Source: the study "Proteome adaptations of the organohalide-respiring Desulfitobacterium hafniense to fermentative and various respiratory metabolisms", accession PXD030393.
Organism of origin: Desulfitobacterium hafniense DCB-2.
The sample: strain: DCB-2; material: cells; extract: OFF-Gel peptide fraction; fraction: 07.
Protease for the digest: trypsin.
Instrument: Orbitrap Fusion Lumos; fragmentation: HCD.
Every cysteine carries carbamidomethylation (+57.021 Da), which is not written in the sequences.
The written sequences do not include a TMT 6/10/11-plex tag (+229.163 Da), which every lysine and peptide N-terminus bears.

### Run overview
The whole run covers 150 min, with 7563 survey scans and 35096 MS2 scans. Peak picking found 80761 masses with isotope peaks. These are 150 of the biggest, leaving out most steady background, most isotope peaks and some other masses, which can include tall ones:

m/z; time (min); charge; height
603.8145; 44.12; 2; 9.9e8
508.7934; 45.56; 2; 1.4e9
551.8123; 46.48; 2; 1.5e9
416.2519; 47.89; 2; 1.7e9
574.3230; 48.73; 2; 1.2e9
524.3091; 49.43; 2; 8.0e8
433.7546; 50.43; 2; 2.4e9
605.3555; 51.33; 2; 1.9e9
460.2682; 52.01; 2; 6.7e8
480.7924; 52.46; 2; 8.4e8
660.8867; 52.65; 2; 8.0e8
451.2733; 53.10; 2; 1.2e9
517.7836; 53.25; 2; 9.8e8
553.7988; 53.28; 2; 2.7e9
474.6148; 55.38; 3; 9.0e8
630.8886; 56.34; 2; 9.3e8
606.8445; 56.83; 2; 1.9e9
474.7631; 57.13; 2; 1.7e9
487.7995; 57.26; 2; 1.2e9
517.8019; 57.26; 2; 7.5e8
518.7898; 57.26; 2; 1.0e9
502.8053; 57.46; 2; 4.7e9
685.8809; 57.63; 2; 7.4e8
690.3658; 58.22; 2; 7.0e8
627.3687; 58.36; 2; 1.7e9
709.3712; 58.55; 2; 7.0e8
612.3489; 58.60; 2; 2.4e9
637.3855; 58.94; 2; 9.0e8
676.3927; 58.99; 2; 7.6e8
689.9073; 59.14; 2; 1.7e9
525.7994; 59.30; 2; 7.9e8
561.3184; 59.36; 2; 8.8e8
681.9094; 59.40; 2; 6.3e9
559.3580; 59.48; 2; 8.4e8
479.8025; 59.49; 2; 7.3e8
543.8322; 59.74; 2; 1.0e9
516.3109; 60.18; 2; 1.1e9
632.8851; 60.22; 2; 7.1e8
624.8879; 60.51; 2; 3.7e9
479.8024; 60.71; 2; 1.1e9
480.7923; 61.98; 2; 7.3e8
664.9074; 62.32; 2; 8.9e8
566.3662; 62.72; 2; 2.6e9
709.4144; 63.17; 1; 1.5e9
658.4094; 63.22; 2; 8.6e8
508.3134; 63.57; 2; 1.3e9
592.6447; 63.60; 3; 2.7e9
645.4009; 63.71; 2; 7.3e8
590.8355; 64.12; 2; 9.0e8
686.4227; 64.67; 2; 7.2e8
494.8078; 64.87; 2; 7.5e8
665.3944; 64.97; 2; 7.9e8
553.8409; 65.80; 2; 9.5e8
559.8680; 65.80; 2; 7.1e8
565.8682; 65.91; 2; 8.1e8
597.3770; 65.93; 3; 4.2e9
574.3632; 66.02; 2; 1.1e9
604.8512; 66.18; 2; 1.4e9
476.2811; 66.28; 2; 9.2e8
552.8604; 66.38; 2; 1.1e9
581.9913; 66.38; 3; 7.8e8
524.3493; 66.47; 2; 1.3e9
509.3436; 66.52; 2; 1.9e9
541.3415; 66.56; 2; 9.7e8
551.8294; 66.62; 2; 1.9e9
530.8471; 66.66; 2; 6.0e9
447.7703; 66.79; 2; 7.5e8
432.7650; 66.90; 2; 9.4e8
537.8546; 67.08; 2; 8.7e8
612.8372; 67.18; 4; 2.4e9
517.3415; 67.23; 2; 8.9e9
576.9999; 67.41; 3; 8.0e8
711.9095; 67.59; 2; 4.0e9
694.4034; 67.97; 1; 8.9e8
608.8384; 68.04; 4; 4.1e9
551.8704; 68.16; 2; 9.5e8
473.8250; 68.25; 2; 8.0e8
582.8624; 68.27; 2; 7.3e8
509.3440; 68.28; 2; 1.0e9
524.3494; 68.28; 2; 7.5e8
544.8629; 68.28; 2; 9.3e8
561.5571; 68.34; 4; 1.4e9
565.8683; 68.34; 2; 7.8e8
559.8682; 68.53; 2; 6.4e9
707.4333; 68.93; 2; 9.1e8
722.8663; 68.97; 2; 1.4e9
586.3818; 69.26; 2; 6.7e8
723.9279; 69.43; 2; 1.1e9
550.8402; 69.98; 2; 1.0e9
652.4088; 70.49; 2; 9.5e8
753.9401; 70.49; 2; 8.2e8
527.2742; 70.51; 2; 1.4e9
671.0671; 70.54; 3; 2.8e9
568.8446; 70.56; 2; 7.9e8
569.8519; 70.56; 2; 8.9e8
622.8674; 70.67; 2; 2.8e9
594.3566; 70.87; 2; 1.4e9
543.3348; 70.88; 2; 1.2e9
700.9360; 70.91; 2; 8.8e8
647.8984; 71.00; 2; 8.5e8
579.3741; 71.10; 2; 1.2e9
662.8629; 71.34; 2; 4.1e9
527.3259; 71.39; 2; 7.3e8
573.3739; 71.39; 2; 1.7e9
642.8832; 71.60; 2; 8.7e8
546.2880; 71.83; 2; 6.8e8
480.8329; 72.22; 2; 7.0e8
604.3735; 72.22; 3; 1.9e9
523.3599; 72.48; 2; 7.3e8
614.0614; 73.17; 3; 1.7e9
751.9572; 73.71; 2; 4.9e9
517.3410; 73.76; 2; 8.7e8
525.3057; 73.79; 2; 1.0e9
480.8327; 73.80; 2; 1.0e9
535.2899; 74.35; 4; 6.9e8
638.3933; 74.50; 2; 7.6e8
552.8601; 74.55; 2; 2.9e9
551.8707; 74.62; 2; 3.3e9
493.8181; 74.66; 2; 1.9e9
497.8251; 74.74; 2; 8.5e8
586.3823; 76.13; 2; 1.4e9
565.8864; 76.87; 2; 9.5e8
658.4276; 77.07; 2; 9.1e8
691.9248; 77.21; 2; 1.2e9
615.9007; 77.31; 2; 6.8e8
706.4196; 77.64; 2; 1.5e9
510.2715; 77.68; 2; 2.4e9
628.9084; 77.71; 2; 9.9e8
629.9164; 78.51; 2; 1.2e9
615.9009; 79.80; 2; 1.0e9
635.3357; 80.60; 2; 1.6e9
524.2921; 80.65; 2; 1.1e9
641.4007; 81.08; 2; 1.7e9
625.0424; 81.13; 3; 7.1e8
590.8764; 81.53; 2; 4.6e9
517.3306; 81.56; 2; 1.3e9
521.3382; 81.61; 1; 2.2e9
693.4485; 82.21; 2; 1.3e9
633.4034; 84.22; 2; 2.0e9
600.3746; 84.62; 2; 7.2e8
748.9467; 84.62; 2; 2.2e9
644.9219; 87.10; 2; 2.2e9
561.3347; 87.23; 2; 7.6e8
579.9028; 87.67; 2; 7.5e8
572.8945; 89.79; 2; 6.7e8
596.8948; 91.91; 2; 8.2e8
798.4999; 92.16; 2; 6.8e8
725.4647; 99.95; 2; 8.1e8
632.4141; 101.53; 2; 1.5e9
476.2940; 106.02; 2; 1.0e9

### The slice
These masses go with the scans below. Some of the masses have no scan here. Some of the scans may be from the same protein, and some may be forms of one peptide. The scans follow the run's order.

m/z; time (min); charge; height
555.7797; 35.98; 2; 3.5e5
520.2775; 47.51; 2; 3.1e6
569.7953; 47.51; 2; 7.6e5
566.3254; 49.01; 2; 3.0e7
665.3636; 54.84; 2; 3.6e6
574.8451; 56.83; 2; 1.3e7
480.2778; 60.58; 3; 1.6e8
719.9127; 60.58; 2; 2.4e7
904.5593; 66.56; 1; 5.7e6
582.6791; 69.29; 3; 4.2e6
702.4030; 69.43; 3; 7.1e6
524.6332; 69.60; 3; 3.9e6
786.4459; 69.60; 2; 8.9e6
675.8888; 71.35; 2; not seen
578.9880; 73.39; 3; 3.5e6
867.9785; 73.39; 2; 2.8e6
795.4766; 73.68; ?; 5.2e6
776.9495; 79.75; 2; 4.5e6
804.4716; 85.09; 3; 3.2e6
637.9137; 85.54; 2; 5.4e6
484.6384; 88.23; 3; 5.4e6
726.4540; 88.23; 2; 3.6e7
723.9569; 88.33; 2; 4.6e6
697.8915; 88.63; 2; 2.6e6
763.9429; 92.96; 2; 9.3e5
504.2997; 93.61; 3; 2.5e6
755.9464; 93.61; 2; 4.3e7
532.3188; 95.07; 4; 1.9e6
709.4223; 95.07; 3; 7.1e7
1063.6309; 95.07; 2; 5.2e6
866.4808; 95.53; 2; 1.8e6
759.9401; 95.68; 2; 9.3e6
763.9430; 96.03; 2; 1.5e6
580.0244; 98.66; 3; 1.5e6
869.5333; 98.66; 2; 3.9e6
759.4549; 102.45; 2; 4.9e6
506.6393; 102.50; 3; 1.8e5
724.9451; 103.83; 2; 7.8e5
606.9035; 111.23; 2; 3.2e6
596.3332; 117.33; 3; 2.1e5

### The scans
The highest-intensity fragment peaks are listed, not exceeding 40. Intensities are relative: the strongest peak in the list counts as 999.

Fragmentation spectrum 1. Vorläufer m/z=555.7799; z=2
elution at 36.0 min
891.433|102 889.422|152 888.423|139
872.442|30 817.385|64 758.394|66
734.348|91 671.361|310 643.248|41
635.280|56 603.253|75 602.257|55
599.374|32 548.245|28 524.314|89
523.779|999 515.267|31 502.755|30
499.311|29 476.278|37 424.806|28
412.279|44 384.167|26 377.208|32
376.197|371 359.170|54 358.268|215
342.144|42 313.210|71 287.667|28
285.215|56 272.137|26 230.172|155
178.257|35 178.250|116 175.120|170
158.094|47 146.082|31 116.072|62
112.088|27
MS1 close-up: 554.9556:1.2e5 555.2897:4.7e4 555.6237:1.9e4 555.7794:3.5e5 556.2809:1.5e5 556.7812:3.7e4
What it could be:
- M(ox)VSGDSNR | 99%
Fragment matches: 112.088 = immonium R-NH3 | 158.094 = y1-NH3+ | 175.120 = y1+ | 230.172 = whole tag | 272.137 = y2-NH3+ | 359.170 = y3-NH3+ | 376.197 = y3+ | 377.208 = b1+ | 412.279 = b2-CH4SO+ | 476.278 = b2+ | 499.311 = b3-CH4SO+ | 523.779 = precursor-CH4SO++ | 548.245 = y5+ | 635.280 = y6+ | 671.361 = b5-CH4SO+ | 734.348 = y7+ | 758.394 = b6-CH4SO+ | 872.442 = b7-CH4SO+

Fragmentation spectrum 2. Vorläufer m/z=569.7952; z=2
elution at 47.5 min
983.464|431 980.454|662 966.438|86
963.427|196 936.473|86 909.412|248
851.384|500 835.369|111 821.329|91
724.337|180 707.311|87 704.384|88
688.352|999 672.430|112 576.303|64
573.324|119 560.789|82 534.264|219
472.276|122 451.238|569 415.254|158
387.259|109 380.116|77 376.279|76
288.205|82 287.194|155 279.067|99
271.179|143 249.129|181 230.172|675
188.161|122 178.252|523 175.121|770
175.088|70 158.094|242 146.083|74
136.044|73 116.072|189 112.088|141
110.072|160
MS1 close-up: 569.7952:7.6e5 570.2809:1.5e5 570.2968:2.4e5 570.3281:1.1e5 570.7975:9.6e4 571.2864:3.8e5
What it could be:
- GQGTDM(diox)LR | 90%
Fragment matches: 112.088 = immonium R-NH3 | 158.094 = y1-NH3+ | 175.121 = y1+ | 230.172 = whole tag | 271.179 = y2-NH3+ | 279.067 = int. DM(diox) | 287.194 = b1+ | 288.205 = y2+ | 380.116 = int. TDM(diox) | 387.259 = a2+ | 415.254 = b2+ | 451.238 = y3+ | 472.276 = b3+ | 560.789 = precursor-H2O++ | 573.324 = b4+ | 688.352 = b5+ | 707.311 = y6-NH3+ | 724.337 = y6+ | 835.369 = y7-NH3+ | 851.384 = b6+

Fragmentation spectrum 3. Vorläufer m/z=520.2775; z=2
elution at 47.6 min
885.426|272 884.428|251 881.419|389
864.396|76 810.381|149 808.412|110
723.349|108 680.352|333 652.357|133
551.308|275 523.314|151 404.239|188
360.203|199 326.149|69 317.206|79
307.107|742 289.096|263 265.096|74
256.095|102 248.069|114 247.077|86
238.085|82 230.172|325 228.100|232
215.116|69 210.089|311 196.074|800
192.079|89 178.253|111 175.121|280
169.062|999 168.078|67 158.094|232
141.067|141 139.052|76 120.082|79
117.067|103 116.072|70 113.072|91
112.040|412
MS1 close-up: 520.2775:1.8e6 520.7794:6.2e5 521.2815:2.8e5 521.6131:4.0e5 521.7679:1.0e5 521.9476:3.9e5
What it could be:
- SSFEQGR | 99%
Fragment matches: 120.082 = immonium F | 158.094 = y1-NH3+ | 175.121 = y1+ | 215.116 = y2-NH3+ | 230.172 = whole tag | 317.206 = b1+ | 360.203 = y3+ | 404.239 = b2+ | 523.314 = a3+ | 551.308 = b3+ | 652.357 = a4+ | 680.352 = b4+ | 723.349 = y6+ | 808.412 = b5+

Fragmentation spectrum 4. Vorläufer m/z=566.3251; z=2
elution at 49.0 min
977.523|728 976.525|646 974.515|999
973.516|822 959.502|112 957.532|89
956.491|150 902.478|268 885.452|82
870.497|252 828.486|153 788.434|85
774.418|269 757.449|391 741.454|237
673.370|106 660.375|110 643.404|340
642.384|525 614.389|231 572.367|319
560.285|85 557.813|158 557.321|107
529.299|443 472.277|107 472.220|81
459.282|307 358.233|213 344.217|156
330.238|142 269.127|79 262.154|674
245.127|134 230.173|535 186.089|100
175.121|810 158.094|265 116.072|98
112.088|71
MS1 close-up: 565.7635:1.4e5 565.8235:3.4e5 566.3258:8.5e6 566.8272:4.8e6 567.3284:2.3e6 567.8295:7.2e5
What it could be:
- NQGIVESR | 95%
Fragment matches: 112.088 = immonium R-NH3 | 158.094 = y1-NH3+ | 175.121 = y1+ | 230.173 = whole tag | 245.127 = y2-NH3+ | 262.154 = y2+ | 344.217 = b1+ | 472.277 = b2+ | 529.299 = b3+ | 557.321 = precursor-H2O++ | 557.813 = precursor-NH3++ | 614.389 = a4+ | 642.384 = b4+ | 660.375 = y6+ | 741.454 = b5+ | 788.434 = y7+ | 870.497 = b6+ | 957.532 = b7+
Probably co-isolated: QTLANAER [z=2] - 459.282 = b2+ | 560.285 = y5+ | 572.367 = b3+ | 643.404 = b4+ | 673.370 = y6+ | 757.449 = b5+ | 774.418 = y7+ | 828.486 = b6+

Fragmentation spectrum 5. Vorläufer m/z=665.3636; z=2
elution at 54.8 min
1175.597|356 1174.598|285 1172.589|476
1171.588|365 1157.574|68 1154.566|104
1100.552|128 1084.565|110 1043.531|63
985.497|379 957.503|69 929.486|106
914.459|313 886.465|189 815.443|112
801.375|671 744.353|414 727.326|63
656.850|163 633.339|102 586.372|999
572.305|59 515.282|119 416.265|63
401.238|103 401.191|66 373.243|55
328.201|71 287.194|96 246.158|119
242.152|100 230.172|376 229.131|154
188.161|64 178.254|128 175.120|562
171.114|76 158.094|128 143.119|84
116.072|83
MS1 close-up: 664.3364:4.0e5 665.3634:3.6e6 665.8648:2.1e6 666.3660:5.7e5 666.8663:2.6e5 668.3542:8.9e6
What it could be:
- GNNGGDGLAVAR | 99%
Fragment matches: 143.119 = int. GL-CO | 158.094 = y1-NH3+ | 171.114 = int. GL | 175.120 = y1+ | 229.131 = y2-NH3+ | 230.172 = whole tag | 242.152 = int. GLA | 246.158 = y2+ | 287.194 = b1+ | 328.201 = y3-NH3+ | 373.243 = a2+ | 401.238 = b2+ | 416.265 = y4+ | 515.282 = b3+ | 572.305 = b4+ | 586.372 = y6+ | 656.850 = precursor-NH3++ | 727.326 = b6-NH3+ | 744.353 = b6+ | 801.375 = b7+ | 815.443 = y9+ | 886.465 = a8+ | 914.459 = b8+ | 929.486 = y10+ | 957.503 = a9+ | 985.497 = b9+ | 1043.531 = y11+ | 1084.565 = b10+

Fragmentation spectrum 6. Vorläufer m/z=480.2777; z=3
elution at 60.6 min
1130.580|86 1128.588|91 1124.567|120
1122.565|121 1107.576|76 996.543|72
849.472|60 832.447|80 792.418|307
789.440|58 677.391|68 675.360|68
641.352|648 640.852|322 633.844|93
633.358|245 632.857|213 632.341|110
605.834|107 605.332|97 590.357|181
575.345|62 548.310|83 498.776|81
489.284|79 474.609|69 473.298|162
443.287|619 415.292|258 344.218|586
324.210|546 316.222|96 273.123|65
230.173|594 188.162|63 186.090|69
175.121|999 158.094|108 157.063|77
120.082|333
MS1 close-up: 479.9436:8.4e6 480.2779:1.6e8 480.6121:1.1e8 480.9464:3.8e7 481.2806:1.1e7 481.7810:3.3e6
What it could be:
- NVFSDKDR | 99%
Fragment matches: 120.082 = immonium F | 158.094 = y1-NH3+ | 175.121 = y1+ | 230.173 = whole tag | 273.123 = y2-NH3+ | 316.222 = a1+ | 324.210 = y3++ | 344.218 = b1+ | 415.292 = a2+ | 443.287 = b2+ | 473.298 = int. DK | 474.609 = precursor-NH3+++ | 498.776 = y6++ | 548.310 = y7++ | 575.345 = b6++ | 590.357 = b3+ | 632.857 = b7++ | 633.358 = b7++ M+1 | 675.360 = int. SDKD | 677.391 = b4+ | 792.418 = b5+ | 832.447 = y5-NH3+ | 849.472 = y5+ | 996.543 = y6+

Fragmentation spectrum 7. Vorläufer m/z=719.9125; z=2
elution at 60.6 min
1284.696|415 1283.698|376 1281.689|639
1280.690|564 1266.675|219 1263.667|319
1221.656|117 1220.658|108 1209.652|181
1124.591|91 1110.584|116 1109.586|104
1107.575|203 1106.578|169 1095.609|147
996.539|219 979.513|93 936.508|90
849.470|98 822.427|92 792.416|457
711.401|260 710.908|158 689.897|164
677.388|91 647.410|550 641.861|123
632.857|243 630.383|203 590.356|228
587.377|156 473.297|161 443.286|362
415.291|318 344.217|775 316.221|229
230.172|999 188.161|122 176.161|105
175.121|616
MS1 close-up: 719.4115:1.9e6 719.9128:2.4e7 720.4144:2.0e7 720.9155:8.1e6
Same neutral mass as scan 6, in a different charge state and at about the same time. Recurring here: scan 6's b2+, b3+, b4+, b5+, b7++, y1+, y5+ and y6+.
What it could be:
- NVFSDKDR | 99%
Fragment matches: 175.121 = y1+ | 230.172 = whole tag | 316.221 = a1+ | 344.217 = b1+ | 415.291 = a2+ | 443.286 = b2+ | 473.297 = int. DK | 590.356 = b3+ | 630.383 = y3-NH3+ | 632.857 = b7++ | 647.410 = y3+ | 677.388 = b4+ | 710.908 = precursor-H2O++ | 711.401 = precursor-NH3++ | 792.416 = b5+ | 849.470 = y5+ | 979.513 = y6-NH3+ | 996.539 = y6+ | 1095.609 = y7+

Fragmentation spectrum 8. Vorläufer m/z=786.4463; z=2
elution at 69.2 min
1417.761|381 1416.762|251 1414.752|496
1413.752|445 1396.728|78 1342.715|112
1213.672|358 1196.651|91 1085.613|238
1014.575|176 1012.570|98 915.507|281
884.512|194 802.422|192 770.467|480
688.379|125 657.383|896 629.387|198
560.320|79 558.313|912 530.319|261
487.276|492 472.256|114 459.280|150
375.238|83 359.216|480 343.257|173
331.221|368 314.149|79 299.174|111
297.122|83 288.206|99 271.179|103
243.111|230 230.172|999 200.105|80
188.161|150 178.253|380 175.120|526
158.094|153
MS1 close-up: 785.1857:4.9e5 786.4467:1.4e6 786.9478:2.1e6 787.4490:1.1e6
What it could be:
- EQAVINQANSLR | 99%
Fragment matches: 158.094 = y1-NH3+ | 175.120 = y1+ | 200.105 = int. QA | 230.172 = whole tag | 243.111 = int. NQ | 271.179 = y2-NH3+ | 288.206 = y2+ | 299.174 = int. QAV | 314.149 = int. NQA | 331.221 = a1+ | 359.216 = b1+ | 375.238 = y3+ | 459.280 = a2+ | 472.256 = y4-NH3+ | 487.276 = b2+ | 530.319 = a3+ | 558.313 = b3+ | 560.320 = y5+ | 629.387 = a4+ | 657.383 = b4+ | 688.379 = y6+ | 770.467 = b5+ | 802.422 = y7+ | 884.512 = b6+ | 915.507 = y8+ | 1012.570 = b7+ | 1014.575 = y9+ | 1085.613 = y10+ | 1196.651 = y11-NH3+ | 1213.672 = y11+

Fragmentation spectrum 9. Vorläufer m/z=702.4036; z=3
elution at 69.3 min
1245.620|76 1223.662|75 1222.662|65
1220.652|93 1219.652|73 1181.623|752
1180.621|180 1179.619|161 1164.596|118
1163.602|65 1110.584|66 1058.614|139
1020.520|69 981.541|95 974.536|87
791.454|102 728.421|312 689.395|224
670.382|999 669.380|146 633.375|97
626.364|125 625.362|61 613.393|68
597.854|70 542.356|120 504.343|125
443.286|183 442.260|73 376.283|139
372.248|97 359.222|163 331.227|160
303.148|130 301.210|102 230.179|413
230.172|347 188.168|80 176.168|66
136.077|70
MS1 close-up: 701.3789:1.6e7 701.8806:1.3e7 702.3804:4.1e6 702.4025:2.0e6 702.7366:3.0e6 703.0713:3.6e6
What it could be:
- AAAVADYRPAVSAEQK | 99%
Fragment matches: 136.077 = immonium Y | 230.172 = whole tag | 301.210 = b1+ | 372.248 = b2+ | 376.283 = y1+ | 443.286 = b3+ | 504.343 = y2+ | 542.356 = b4+ | 613.393 = b5+ | 689.395 = y10++ | 728.421 = b6+ | 791.454 = y5+ | 1058.614 = y8+

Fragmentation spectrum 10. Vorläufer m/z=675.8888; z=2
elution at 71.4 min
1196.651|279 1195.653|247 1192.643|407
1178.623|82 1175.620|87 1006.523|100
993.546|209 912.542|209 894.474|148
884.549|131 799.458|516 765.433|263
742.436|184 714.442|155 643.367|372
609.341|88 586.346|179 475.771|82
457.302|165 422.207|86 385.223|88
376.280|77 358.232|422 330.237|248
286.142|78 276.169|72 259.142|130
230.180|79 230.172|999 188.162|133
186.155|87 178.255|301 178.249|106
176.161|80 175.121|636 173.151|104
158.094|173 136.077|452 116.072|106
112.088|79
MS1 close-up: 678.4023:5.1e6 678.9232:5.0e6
What it could be:
- QVEGVGLYTR | 99%
Fragment matches: 112.088 = immonium R-NH3 | 136.077 = immonium Y | 158.094 = y1-NH3+ | 175.121 = y1+ | 230.172 = whole tag | 259.142 = y2-NH3+ | 276.169 = y2+ | 286.142 = int. VEG | 330.237 = a1+ | 358.232 = b1+ | 422.207 = y3-NH3+ | 457.302 = b2+ | 586.346 = b3+ | 609.341 = y5+ | 643.367 = b4+ | 714.442 = a5+ | 742.436 = b5+ | 765.433 = y7+ | 799.458 = b6+ | 884.549 = a7+ | 894.474 = y8+ | 912.542 = b7+ | 993.546 = y9+

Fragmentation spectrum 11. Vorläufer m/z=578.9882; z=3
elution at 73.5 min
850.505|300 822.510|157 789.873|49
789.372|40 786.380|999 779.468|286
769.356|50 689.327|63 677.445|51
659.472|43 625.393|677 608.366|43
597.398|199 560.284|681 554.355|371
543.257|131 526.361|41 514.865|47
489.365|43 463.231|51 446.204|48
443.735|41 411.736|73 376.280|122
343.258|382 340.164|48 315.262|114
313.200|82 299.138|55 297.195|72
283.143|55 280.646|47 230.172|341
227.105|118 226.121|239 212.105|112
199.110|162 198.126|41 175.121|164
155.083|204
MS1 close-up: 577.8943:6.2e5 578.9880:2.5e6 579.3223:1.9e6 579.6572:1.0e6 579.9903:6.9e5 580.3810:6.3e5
What it could be:
- LPNAPGAVPEPNSSR | 99%
Fragment matches: 155.083 = int. PG | 175.121 = y1+ | 199.110 = int. PE-CO | 212.105 = int. PN | 226.121 = int. APG | 227.105 = int. PE | 230.172 = whole tag | 280.646 = y5++ | 283.143 = int. PNA | 299.138 = int. PNS | 315.262 = a1+ | 340.164 = int. NAPG | 343.258 = b1+ | 446.204 = y4-NH3+ | 463.231 = y4+ | 526.361 = a3+ | 543.257 = y5-NH3+ | 554.355 = b3+ | 560.284 = y5+ | 597.398 = a4+ | 608.366 = b4-NH3+ | 625.393 = b4+ | 689.327 = y6+ | 769.356 = y7-NH3+ | 779.468 = b6+ | 786.380 = y7+ | 822.510 = a7+ | 850.505 = b7+

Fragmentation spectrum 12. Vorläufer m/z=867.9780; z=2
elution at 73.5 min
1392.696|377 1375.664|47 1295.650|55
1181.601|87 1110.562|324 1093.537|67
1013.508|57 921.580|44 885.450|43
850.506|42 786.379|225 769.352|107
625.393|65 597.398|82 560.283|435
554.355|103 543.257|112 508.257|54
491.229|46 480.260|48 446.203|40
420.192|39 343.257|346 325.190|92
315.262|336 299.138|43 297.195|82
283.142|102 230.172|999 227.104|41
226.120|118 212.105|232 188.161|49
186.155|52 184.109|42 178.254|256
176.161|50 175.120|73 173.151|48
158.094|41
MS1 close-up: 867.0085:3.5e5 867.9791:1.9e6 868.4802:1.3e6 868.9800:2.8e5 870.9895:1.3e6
Same neutral mass as scan 11, at another charge and at about the same time. Recurring here: that scan's b1+, b3+, b4+, b7+, y1+, y5+ and y7+.
What it could be:
- LPNAPGAVPEPNSSR | 99%
Fragment matches: 158.094 = y1-NH3+ | 175.120 = y1+ | 184.109 = int. PN-CO | 212.105 = int. PN | 226.120 = int. APG | 227.104 = int. PE | 230.172 = whole tag | 283.142 = int. PNA | 299.138 = int. PNS | 315.262 = a1+ | 325.190 = int. PGAV | 343.257 = b1+ | 446.203 = y4-NH3+ | 508.257 = int. PNAPGA | 543.257 = y5-NH3+ | 554.355 = b3+ | 560.283 = y5+ | 597.398 = a4+ | 625.393 = b4+ | 769.352 = y7-NH3+ | 786.379 = y7+ | 850.506 = b7+ | 885.450 = y8+ | 1013.508 = y10+ | 1093.537 = y11-NH3+ | 1110.562 = y11+ | 1181.601 = y12+ | 1295.650 = y13+ | 1375.664 = y14-NH3+ | 1392.696 = y14+

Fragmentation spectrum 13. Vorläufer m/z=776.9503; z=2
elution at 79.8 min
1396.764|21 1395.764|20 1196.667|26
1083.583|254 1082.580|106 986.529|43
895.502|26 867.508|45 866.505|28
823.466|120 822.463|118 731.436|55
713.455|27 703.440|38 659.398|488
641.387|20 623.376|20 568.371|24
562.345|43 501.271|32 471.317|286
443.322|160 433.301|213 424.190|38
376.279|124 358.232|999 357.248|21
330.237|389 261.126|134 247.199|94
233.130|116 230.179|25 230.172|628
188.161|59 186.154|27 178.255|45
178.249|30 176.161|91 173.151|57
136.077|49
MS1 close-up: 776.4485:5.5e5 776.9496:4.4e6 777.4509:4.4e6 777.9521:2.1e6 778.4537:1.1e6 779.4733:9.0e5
What it could be:
- QIPYYPEGK | 99%
Fragment matches: 136.077 = immonium Y | 230.172 = whole tag | 233.130 = int. PY-CO | 261.126 = int. PY | 330.237 = a1+ | 358.232 = b1+ | 376.279 = y1+ | 424.190 = int. PYY | 433.301 = y2+ | 443.322 = a2+ | 471.317 = b2+ | 562.345 = y3+ | 568.371 = b3+ | 641.387 = y4-H2O+ | 659.398 = y4+ | 703.440 = a4+ | 731.436 = b4+ | 822.463 = y5+ | 823.466 = y5+ M+1 | 1082.580 = y7+

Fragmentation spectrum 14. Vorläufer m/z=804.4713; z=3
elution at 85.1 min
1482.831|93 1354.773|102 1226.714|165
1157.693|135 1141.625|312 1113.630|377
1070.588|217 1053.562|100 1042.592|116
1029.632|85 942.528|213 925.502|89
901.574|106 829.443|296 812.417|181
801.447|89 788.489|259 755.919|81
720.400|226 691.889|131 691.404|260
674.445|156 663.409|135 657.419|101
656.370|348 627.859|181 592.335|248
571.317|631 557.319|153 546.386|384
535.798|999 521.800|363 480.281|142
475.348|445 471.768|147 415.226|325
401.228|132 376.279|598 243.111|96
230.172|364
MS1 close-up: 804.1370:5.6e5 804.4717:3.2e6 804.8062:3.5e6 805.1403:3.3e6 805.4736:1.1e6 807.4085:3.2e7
What it could be:
- ERGGAELQAIGAGALNQAVK | 99%
Fragment matches: 230.172 = whole tag | 243.111 = int. NQ | 376.279 = y1+ | 415.226 = b6++ | 471.768 = b7++ | 475.348 = y2+ | 535.798 = b8++ | 546.386 = y3+ | 571.317 = b9++ | 627.859 = b10++ | 656.370 = b11++ | 657.419 = y4-NH3+ | 674.445 = y4+ | 691.889 = b12++ | 720.400 = b13++ | 755.919 = b14++ | 788.489 = y5+ | 801.447 = a6+ | 812.417 = b6-NH3+ | 829.443 = b6+ | 901.574 = y6+ | 925.502 = b7-NH3+ | 942.528 = b7+ | 1029.632 = y8+ | 1042.592 = a8+ | 1053.562 = b8-NH3+ | 1070.588 = b8+ | 1113.630 = a9+ | 1141.625 = b9+ | 1157.693 = y10+

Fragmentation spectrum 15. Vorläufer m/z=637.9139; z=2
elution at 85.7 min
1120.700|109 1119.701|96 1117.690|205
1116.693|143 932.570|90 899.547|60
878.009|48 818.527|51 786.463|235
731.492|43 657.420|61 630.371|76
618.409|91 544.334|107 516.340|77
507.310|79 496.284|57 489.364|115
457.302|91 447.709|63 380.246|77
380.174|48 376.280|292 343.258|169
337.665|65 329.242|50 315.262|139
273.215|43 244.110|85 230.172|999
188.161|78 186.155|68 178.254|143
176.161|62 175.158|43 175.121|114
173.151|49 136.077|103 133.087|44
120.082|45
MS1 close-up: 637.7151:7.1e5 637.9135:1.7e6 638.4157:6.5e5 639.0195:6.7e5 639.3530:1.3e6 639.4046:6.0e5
What it could be:
- LNSIEIK | 99%
Fragment matches: 230.172 = whole tag | 315.262 = a1+ | 343.258 = b1+ | 376.280 = y1+ | 457.302 = b2+ | 489.364 = y2+ | 516.340 = a3+ | 544.334 = b3+ | 618.409 = y3+ | 657.420 = b4+ | 731.492 = y4+ | 786.463 = b5+ | 818.527 = y5+ | 899.547 = b6+ | 932.570 = y6+

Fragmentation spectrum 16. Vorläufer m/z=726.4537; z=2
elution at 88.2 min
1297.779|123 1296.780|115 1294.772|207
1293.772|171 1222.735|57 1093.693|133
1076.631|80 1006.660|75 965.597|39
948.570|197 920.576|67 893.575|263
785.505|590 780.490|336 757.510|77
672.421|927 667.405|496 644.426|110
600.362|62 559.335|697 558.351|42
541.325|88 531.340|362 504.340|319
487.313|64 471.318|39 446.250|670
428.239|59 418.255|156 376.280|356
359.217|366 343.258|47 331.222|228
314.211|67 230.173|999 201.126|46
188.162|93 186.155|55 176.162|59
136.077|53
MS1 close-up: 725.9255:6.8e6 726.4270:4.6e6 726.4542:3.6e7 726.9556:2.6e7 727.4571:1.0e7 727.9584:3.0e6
What it could be:
- ESILLYQK | 99%
Fragment matches: 136.077 = immonium Y | 201.126 = int. SI | 230.173 = whole tag | 314.211 = int. SIL | 331.222 = a1+ | 359.217 = b1+ | 376.280 = y1+ | 418.255 = a2+ | 428.239 = b2-H2O+ | 446.250 = b2+ | 487.313 = y2-NH3+ | 504.340 = y2+ | 531.340 = a3+ | 541.325 = b3-H2O+ | 559.335 = b3+ | 644.426 = a4+ | 667.405 = y3+ | 672.421 = b4+ | 757.510 = a5+ | 780.490 = y4+ | 785.505 = b5+ | 893.575 = y5+ | 920.576 = a6+ | 948.570 = b6+ | 1006.660 = y6+ | 1076.631 = b7+ | 1093.693 = y7+

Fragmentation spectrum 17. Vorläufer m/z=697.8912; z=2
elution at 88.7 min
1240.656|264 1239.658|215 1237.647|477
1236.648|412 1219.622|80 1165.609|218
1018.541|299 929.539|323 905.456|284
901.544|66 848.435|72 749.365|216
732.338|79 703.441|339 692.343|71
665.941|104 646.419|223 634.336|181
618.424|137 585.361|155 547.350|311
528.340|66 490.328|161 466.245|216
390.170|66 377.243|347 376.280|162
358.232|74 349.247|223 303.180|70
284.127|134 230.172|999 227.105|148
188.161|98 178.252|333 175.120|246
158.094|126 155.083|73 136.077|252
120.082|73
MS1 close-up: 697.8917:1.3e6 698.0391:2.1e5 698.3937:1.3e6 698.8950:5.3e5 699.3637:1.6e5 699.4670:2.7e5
What it could be:
- FLGVGPEYAGR | 99%
Fragment matches: 120.082 = immonium F | 136.077 = immonium Y | 155.083 = int. GP | 158.094 = y1-NH3+ | 175.120 = y1+ | 227.105 = int. PE | 230.172 = whole tag | 284.127 = int. GPE | 303.180 = y3+ | 349.247 = a1+ | 377.243 = b1+ | 390.170 = int. PEY | 466.245 = y4+ | 490.328 = b2+ | 547.350 = b3+ | 618.424 = a4+ | 646.419 = b4+ | 692.343 = y6+ | 703.441 = b5+ | 732.338 = y7-NH3+ | 749.365 = y7+ | 848.435 = y8+ | 901.544 = a7+ | 905.456 = y9+ | 929.539 = b7+ | 1018.541 = y10+

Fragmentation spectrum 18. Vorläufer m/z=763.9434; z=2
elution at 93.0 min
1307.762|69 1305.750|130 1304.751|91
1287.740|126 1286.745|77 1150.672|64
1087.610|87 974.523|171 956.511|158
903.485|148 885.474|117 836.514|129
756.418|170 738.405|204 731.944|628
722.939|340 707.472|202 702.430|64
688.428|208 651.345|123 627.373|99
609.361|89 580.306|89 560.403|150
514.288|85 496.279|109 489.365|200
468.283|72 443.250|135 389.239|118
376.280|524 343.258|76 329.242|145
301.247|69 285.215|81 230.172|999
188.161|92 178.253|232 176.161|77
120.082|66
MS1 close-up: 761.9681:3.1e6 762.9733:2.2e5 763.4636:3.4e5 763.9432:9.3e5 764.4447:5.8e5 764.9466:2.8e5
What it could be:
- M(diox)NALEFAIK | 90%
Fragment matches: 120.082 = immonium F | 230.172 = whole tag | 376.280 = y1+ | 489.365 = y2+ | 560.403 = y3+ | 707.472 = y4+ | 836.514 = y5+

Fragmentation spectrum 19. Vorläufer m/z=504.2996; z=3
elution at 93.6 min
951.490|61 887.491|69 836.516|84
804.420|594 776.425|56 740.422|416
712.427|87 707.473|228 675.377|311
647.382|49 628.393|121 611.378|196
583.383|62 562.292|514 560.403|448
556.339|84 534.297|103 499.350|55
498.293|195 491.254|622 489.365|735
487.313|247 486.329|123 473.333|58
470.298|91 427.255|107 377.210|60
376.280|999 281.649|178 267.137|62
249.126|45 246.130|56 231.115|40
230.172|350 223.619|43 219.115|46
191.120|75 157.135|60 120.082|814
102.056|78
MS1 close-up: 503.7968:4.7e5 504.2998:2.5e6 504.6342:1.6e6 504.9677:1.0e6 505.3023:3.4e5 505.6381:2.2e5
Against scan 18, the neutral mass is about 16.00 Da lighter. Recurring here: scan 18's y1+, y2+, y3+, y4+ and y5+.
What it could be:
- M(ox)NALEFAIK | 99%
Fragment matches: 102.056 = immonium E | 120.082 = immonium F | 191.120 = int. FA-CO | 219.115 = int. FA | 230.172 = whole tag | 376.280 = y1+ | 377.210 = b1+ | 427.255 = b2-CH4SO+ | 489.365 = y2+ | 491.254 = b2+ | 498.293 = precursor-H2O+++ | 534.297 = a3+ | 560.403 = y3+ | 562.292 = b3+ | 611.378 = b4-CH4SO+ | 647.382 = a4+ | 675.377 = b4+ | 707.473 = y4+ | 740.422 = b5-CH4SO+ | 776.425 = a5+ | 804.420 = b5+ | 836.516 = y5+ | 887.491 = b6-CH4SO+ | 951.490 = b6+

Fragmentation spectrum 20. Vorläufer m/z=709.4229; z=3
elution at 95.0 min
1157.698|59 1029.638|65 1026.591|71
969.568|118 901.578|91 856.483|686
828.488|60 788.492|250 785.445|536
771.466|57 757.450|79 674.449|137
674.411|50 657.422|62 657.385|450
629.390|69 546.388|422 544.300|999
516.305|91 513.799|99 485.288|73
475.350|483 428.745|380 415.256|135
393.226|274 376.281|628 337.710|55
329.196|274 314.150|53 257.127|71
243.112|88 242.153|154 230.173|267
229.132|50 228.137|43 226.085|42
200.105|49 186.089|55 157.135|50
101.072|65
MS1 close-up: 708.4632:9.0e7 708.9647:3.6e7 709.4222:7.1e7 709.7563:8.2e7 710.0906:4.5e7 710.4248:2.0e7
Compared with scan 14, the neutral mass is about 285.15 Da lighter. The peaks in common include scan 14's y1+, y2+, y3+, y4+, y5+, y6+, y8+ and y10+. Shifted by that mass: that scan's b6+ to 544.300 (b4+ here), b7+ to 657.385 (b5+ here), b8+ to 785.445 (b6+ here), b9+ to 856.483 (b7+ here).
What it could be:
- GGAELQAIGAGALNQAVK | 99%
Fragment matches: 101.072 = immonium Q | 186.089 = int. GAG | 200.105 = int. QA | 228.137 = int. LN | 230.173 = whole tag | 242.153 = int. LQ | 243.112 = int. NQ | 257.127 = int. GAGA | 314.150 = int. NQA | 376.281 = y1+ | 415.256 = b3+ | 475.350 = y2+ | 516.305 = a4+ | 544.300 = b4+ | 546.388 = y3+ | 629.390 = a5+ | 657.385 = b5+ | 657.422 = y4-NH3+ | 674.449 = y4+ | 757.450 = a6+ | 771.466 = y5-NH3+ | 785.445 = b6+ | 788.492 = y5+ | 828.488 = a7+ | 856.483 = b7+ | 901.578 = y6+ | 969.568 = b8+ | 1026.591 = b9+ | 1029.638 = y8+ | 1157.698 = y10+

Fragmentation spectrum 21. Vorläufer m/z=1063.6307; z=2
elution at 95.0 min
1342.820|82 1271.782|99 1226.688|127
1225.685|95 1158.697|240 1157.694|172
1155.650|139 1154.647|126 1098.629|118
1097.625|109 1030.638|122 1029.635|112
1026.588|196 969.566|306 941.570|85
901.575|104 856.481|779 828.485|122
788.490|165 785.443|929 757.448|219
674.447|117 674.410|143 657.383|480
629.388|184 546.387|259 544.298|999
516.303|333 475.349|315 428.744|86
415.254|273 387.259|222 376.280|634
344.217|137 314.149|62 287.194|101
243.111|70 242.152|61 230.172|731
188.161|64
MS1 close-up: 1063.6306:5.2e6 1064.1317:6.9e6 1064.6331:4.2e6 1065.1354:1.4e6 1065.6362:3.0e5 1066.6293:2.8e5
The same neutral mass as scan 20, at another charge and at about the same time. Shared peaks include scan 20's y1+, y2+, y3+, y4+, y5+, y6+, y8+ and y10+.
What it could be:
- GGAELQAIGAGALNQAVK | 99%
Fragment matches: 230.172 = whole tag | 242.152 = int. LQ | 243.111 = int. NQ | 287.194 = b1+ | 314.149 = int. NQA | 344.217 = b2+ | 376.280 = y1+ | 387.259 = a3+ | 415.254 = b3+ | 475.349 = y2+ | 516.303 = a4+ | 544.298 = b4+ | 546.387 = y3+ | 629.388 = a5+ | 657.383 = b5+ | 674.447 = y4+ | 757.448 = a6+ | 785.443 = b6+ | 788.490 = y5+ | 828.485 = a7+ | 856.481 = b7+ | 901.575 = y6+ | 941.570 = a8+ | 969.566 = b8+ | 1026.588 = b9+ | 1029.635 = y8+ | 1030.638 = y8+ M+1 | 1097.625 = b10+ | 1098.629 = b10+ M+1 | 1154.647 = b11+ | 1155.650 = b11+ M+1 | 1157.694 = y10+ | 1158.697 = y10+ M+1 | 1225.685 = b12+ | 1226.688 = b12+ M+1

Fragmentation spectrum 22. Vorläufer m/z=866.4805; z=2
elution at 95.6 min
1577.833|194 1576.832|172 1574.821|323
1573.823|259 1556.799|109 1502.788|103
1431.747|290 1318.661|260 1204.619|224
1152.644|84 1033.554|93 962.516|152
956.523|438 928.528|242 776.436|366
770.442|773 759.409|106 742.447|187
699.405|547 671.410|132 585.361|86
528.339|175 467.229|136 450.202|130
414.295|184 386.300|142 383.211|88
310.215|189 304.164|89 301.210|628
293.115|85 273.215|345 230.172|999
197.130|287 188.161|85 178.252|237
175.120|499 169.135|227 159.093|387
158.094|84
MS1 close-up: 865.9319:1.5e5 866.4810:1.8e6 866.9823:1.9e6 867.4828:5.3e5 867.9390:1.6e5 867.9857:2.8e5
What it could be:
- ALNGNAWPVIYER | 99%
Fragment matches: 158.094 = y1-NH3+ | 159.093 = immonium W | 169.135 = int. PV-CO | 175.120 = y1+ | 197.130 = int. PV | 230.172 = whole tag | 273.215 = a1+ | 293.115 = int. YE | 301.210 = b1+ | 304.164 = y2+ | 310.215 = int. PVI | 383.211 = int. WPV | 386.300 = a2+ | 414.295 = b2+ | 450.202 = y3-NH3+ | 467.229 = y3+ | 528.339 = b3+ | 585.361 = b4+ | 671.410 = a5+ | 699.405 = b5+ | 742.447 = a6+ | 759.409 = y6-NH3+ | 770.442 = b6+ | 776.436 = y6+ | 928.528 = a7+ | 956.523 = b7+ | 962.516 = y7+ | 1033.554 = y8+ | 1152.644 = b9+ | 1204.619 = y10+ | 1318.661 = y11+ | 1431.747 = y12+

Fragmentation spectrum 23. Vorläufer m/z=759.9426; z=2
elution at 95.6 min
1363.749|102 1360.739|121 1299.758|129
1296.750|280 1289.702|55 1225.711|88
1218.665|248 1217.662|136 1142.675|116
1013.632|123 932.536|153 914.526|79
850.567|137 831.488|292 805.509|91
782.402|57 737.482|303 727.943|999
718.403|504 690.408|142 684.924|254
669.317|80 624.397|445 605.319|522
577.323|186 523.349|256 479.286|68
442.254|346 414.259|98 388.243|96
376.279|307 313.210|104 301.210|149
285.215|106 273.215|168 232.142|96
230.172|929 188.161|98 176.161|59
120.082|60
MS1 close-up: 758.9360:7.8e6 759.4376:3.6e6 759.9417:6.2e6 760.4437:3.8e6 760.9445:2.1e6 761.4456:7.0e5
What it could be:
- M(ox)EYIITFK | 99%
Fragment matches: 120.082 = immonium F | 230.172 = whole tag | 376.279 = y1+ | 442.254 = b2-CH4SO+ | 523.349 = y2+ | 605.319 = b3-CH4SO+ | 624.397 = y3+ | 669.317 = b3+ | 718.403 = b4-CH4SO+ | 727.943 = precursor-CH4SO++ | 737.482 = y4+ | 782.402 = b4+ | 831.488 = b5-CH4SO+ | 850.567 = y5+ | 932.536 = b6-CH4SO+ | 1013.632 = y6+ | 1142.675 = y7+

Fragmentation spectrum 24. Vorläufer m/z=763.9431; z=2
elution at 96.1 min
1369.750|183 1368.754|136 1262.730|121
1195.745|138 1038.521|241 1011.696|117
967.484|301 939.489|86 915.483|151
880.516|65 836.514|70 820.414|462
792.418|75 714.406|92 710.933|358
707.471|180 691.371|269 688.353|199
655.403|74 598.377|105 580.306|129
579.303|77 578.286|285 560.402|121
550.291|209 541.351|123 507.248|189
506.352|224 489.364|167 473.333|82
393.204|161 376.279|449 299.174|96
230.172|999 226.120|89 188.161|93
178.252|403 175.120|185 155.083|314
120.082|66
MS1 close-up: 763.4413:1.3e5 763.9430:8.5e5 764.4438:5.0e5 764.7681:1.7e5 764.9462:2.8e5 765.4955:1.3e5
Same precursor as scan 18, but 3 min later. Shared peaks include scan 18's y1+, y2+, y3+, y4+ and y5+.
What it could be:
- M(diox)NALEFAIK | 90%
Fragment matches: 120.082 = immonium F | 230.172 = whole tag | 299.174 = int. NAL | 376.279 = y1+ | 393.204 = b1+ | 489.364 = y2+ | 507.248 = b2+ | 550.291 = a3+ | 560.402 = y3+ | 578.286 = b3+ | 691.371 = b4+ | 707.471 = y4+ | 792.418 = a5+ | 820.414 = b5+ | 836.514 = y5+ | 939.489 = a6+ | 967.484 = b6+ | 1038.521 = b7+

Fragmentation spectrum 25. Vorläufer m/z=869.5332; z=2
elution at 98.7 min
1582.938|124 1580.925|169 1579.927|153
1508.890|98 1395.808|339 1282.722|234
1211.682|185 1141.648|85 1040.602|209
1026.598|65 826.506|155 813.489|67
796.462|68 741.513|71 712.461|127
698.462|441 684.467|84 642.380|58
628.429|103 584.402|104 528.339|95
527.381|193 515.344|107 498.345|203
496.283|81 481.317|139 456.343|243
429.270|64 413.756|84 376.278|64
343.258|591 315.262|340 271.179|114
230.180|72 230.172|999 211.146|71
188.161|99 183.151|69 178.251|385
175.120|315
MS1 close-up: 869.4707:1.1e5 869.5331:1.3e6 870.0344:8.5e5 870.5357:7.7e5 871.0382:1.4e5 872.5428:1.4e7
What it could be:
- ILAGQNVDTVPIIR | 99%
Fragment matches: 175.120 = y1+ | 183.151 = int. PI-CO | 211.146 = int. PI | 230.172 = whole tag | 271.179 = y2-NH3+ | 315.262 = a1+ | 343.258 = b1+ | 456.343 = b2+ | 481.317 = y4-NH3+ | 498.345 = y4+ | 527.381 = b3+ | 584.402 = b4+ | 684.467 = a5+ | 698.462 = y6+ | 712.461 = b5+ | 796.462 = y7-NH3+ | 813.489 = y7+ | 826.506 = b6+ | 1026.598 = y9+ | 1040.602 = b8+ | 1141.648 = b9+ | 1211.682 = y11+ | 1282.722 = y12+ | 1395.808 = y13+

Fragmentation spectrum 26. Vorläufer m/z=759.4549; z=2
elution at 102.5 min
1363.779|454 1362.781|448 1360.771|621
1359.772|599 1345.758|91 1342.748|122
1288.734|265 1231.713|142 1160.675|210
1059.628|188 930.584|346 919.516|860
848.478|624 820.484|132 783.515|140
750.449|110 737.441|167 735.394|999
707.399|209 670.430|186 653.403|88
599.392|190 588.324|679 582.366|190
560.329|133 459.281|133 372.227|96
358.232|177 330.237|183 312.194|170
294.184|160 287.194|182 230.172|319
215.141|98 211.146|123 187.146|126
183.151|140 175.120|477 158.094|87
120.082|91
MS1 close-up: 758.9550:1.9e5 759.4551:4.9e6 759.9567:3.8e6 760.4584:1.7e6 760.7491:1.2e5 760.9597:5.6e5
What it could be:
- GATEFIAPLTLR | 99%
Fragment matches: 120.082 = immonium F | 158.094 = y1-NH3+ | 175.120 = y1+ | 183.151 = int. PL-CO | 187.146 = int. LT-CO | 211.146 = int. PL | 215.141 = int. LT | 230.172 = whole tag | 287.194 = b1+ | 294.184 = int. PLT-H2O | 312.194 = int. PLT | 330.237 = a2+ | 358.232 = b2+ | 372.227 = y3-NH3+ | 459.281 = b3+ | 560.329 = a4+ | 582.366 = y5-NH3+ | 588.324 = b4+ | 599.392 = y5+ | 653.403 = y6-NH3+ | 670.430 = y6+ | 707.399 = a5+ | 735.394 = b5+ | 750.449 = precursor-H2O++ | 783.515 = y7+ | 820.484 = a6+ | 848.478 = b6+ | 919.516 = b7+ | 930.584 = y8+ | 1059.628 = y9+ | 1160.675 = y10+ | 1231.713 = y11+

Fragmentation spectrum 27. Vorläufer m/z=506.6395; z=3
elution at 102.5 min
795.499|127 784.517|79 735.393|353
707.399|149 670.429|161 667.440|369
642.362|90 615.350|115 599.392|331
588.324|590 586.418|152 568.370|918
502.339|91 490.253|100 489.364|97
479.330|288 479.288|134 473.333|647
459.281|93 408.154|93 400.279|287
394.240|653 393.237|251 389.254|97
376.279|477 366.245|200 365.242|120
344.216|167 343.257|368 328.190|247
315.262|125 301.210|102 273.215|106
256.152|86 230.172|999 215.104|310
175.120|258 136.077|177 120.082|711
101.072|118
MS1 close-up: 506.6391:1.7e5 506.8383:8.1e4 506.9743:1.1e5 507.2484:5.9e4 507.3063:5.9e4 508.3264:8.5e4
Same neutral mass as scan 26, in a different charge state and at about the same time. Shared peaks include scan 26's b3+, b4+, b5+, y1+, y5+ and y6+.
What it could be:
- GATEFIAPLTLR | 99%
Fragment matches: 120.082 = immonium F | 175.120 = y1+ | 230.172 = whole tag | 389.254 = y3+ | 459.281 = b3+ | 502.339 = y4+ | 588.324 = b4+ | 599.392 = y5+ | 670.429 = y6+ | 707.399 = a5+ | 735.393 = b5+

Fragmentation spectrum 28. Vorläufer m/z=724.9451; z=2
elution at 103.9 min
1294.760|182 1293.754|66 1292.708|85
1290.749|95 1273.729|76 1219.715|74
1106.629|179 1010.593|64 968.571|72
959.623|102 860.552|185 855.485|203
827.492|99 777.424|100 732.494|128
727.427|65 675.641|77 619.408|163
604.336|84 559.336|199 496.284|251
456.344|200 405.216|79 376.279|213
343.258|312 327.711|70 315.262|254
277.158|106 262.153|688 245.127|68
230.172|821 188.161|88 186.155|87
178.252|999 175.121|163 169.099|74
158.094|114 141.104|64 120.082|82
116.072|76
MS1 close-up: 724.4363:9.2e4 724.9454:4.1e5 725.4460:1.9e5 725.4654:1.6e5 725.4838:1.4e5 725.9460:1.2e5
What it could be:
- IIYIQVIDSR | 98%
Fragment matches: 158.094 = y1-NH3+ | 175.121 = y1+ | 230.172 = whole tag | 245.127 = y2-NH3+ | 262.153 = y2+ | 315.262 = a1+ | 343.258 = b1+ | 405.216 = int. YIQ | 456.344 = b2+ | 619.408 = b3+ | 732.494 = b4+ | 860.552 = b5+ | 959.623 = b6+ | 1106.629 = y9+

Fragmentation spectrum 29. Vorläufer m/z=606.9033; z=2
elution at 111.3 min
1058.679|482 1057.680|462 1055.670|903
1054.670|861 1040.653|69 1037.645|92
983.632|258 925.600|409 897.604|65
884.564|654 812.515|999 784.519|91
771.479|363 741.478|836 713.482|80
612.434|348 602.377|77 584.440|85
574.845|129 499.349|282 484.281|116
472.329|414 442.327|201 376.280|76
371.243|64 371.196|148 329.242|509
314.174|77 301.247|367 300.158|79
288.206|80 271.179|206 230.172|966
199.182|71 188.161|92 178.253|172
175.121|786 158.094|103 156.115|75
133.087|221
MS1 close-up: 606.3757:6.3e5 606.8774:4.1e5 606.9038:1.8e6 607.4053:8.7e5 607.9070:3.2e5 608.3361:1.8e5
What it could be:
- VLGLEALIR | 99%
Fragment matches: 158.094 = y1-NH3+ | 175.121 = y1+ | 230.172 = whole tag | 271.179 = y2-NH3+ | 288.206 = y2+ | 300.158 = int. GLE | 301.247 = a1+ | 314.174 = int. LEA | 329.242 = b1+ | 371.196 = int. GLEA | 442.327 = b2+ | 472.329 = y4+ | 499.349 = b3+ | 584.440 = a4+ | 612.434 = b4+ | 713.482 = a5+ | 741.478 = b5+ | 771.479 = y7+ | 784.519 = a6+ | 812.515 = b6+ | 884.564 = y8+ | 897.604 = a7+ | 925.600 = b7+

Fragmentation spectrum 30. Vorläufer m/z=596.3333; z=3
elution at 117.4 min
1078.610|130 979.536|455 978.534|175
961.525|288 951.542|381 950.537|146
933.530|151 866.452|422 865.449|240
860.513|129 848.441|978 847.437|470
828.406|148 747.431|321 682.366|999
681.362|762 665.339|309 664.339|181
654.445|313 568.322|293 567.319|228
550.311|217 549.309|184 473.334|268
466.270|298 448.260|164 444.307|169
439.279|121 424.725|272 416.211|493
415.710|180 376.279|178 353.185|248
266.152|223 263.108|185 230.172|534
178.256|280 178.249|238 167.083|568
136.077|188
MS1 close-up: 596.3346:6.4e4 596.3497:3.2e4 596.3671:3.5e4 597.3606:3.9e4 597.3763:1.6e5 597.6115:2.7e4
What it could be:
- IFQELVAAGAGYYR | 45%
- anything else | 55%
Fragment matches: 136.077 = immonium Y | 230.172 = whole tag | 747.431 = b4+ | 828.406 = y8+ | 860.513 = b5+

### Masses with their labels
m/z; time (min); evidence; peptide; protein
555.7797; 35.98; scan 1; M(ox)VSGDSNR; Sigma54 specific transcriptional regulator, Fis family (B8G299)
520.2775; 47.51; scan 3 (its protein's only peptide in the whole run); SSFEQGR; Pyruvate phosphate dikinase PEP/pyruvate-binding (B8G2G2) (rests on one peptide)
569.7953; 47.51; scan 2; GQGTDM(diox)LR; Uncharacterized protein (B8FYH0)
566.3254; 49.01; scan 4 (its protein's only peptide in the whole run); NQGIVESR; Transcriptional regulator, ArsR family (B8G158) (rests on one peptide)
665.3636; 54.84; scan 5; GNNGGDGLAVAR; nnrD
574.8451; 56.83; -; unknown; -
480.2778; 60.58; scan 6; NVFSDKDR; Rubrerythrin (B8FTA1)
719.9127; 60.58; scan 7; NVFSDKDR; Rubrerythrin (B8FTA1)
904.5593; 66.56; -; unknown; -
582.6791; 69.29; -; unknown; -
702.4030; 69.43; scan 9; AAAVADYRPAVSAEQK; coaBC
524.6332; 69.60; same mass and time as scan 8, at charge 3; EQAVINQANSLR; Rubrerythrin (B8FTA1)
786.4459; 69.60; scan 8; EQAVINQANSLR; Rubrerythrin (B8FTA1)
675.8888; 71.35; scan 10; QVEGVGLYTR; Putative Se/S carrier protein-like domain-containing protein (B8FSD6)
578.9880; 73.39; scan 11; LPNAPGAVPEPNSSR; Sigma54 specific transcriptional regulator, Fis family (B8G299)
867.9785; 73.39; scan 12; LPNAPGAVPEPNSSR; Sigma54 specific transcriptional regulator, Fis family (B8G299)
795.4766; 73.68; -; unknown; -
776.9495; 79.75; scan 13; QIPYYPEGK; Uncharacterized protein (B8FYH0)
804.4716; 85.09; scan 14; ERGGAELQAIGAGALNQAVK; Stage V sporulation protein S (B8G063)
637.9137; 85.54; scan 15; LNSIEIK; Sigma54 specific transcriptional regulator, Fis family (B8G299)
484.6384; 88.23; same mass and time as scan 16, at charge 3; ESILLYQK; Rubrerythrin (B8FTA1)
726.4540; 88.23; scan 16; ESILLYQK; Rubrerythrin (B8FTA1)
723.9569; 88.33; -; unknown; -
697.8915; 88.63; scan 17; FLGVGPEYAGR; nnrD
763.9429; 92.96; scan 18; M(diox)NALEFAIK; Rubrerythrin (B8FTA1)
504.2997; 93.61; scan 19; M(ox)NALEFAIK; Rubrerythrin (B8FTA1)
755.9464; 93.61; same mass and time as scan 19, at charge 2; M(ox)NALEFAIK; Rubrerythrin (B8FTA1)
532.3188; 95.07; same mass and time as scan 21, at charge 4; GGAELQAIGAGALNQAVK; Stage V sporulation protein S (B8G063)
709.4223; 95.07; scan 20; GGAELQAIGAGALNQAVK; Stage V sporulation protein S (B8G063)
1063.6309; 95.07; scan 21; GGAELQAIGAGALNQAVK; Stage V sporulation protein S (B8G063)
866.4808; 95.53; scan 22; ALNGNAWPVIYER; nnrD
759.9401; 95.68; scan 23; M(ox)EYIITFK; Putative Se/S carrier protein-like domain-containing protein (B8FSD6)
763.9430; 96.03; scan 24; M(diox)NALEFAIK; Rubrerythrin (B8FTA1)
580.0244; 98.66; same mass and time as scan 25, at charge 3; ILAGQNVDTVPIIR; Diguanylate cyclase/phosphodiesterase with PAS/PAC sensor(S) (B8FTB0)
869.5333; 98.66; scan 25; ILAGQNVDTVPIIR; Diguanylate cyclase/phosphodiesterase with PAS/PAC sensor(S) (B8FTB0)
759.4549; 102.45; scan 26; GATEFIAPLTLR; coaBC
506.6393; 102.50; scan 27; GATEFIAPLTLR; coaBC
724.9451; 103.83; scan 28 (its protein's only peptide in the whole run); IIYIQVIDSR; Plasmid stabilization system (B8FR26) (rests on one peptide)
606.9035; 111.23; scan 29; VLGLEALIR; Diguanylate cyclase/phosphodiesterase with PAS/PAC sensor(S) (B8FTB0)
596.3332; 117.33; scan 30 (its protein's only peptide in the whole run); IFQELVAAGAGYYR (only a guess); Peptidase C26 (B8G287), if the peptide is right (rests on one peptide)

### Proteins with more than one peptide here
- Scans 1, 11, 12 and 15: 3 peptides of Sigma54 specific transcriptional regulator, Fis family (Dhaf_1361, B8G299). These scans cover residues 71-78, 412-426 and 610-616 of its 744 residues.
- Scans 2 and 13: 2 peptides of Uncharacterized protein (Dhaf_0997, B8FYH0). These scans cover residues 24-31 and 50-58 of its 111 residues.
- Scans 5, 17 and 22: 3 peptides of Bifunctional NAD(P)H-hydrate repair enzyme (nnrD, B8G279). These scans cover residues 62-73, 201-211 and 314-326 of its 521 residues.
- Scans 6, 7, 8, 16, 18, 19 and 24: 4 peptides of Rubrerythrin (Dhaf_2304, B8FTA1). These scans cover residues 1-9, 20-31, 70-77 and 101-108 of its 161 residues.
- Scans 9, 26 and 27: 2 peptides of Coenzyme A biosynthesis bifunctional protein CoaBC (coaBC, B8FSC0). These scans cover residues 41-52 and 273-288 of its 400 residues.
- Scans 10 and 23: 2 peptides of Putative Se/S carrier protein-like domain-containing protein (Dhaf_3909, B8FSD6). These scans cover residues 1-8 and 62-71 of its 86 residues.
- Scans 14, 20 and 21: 2 peptides of Stage V sporulation protein S (Dhaf_3101, B8G063). These scans cover residues 25-44 of its 86 residues.
- Scans 25 and 29: 2 peptides of Diguanylate cyclase/phosphodiesterase with PAS/PAC sensor(S) (Dhaf_2313, B8FTB0). These scans cover residues 300-313 and 757-765 of its 981 residues.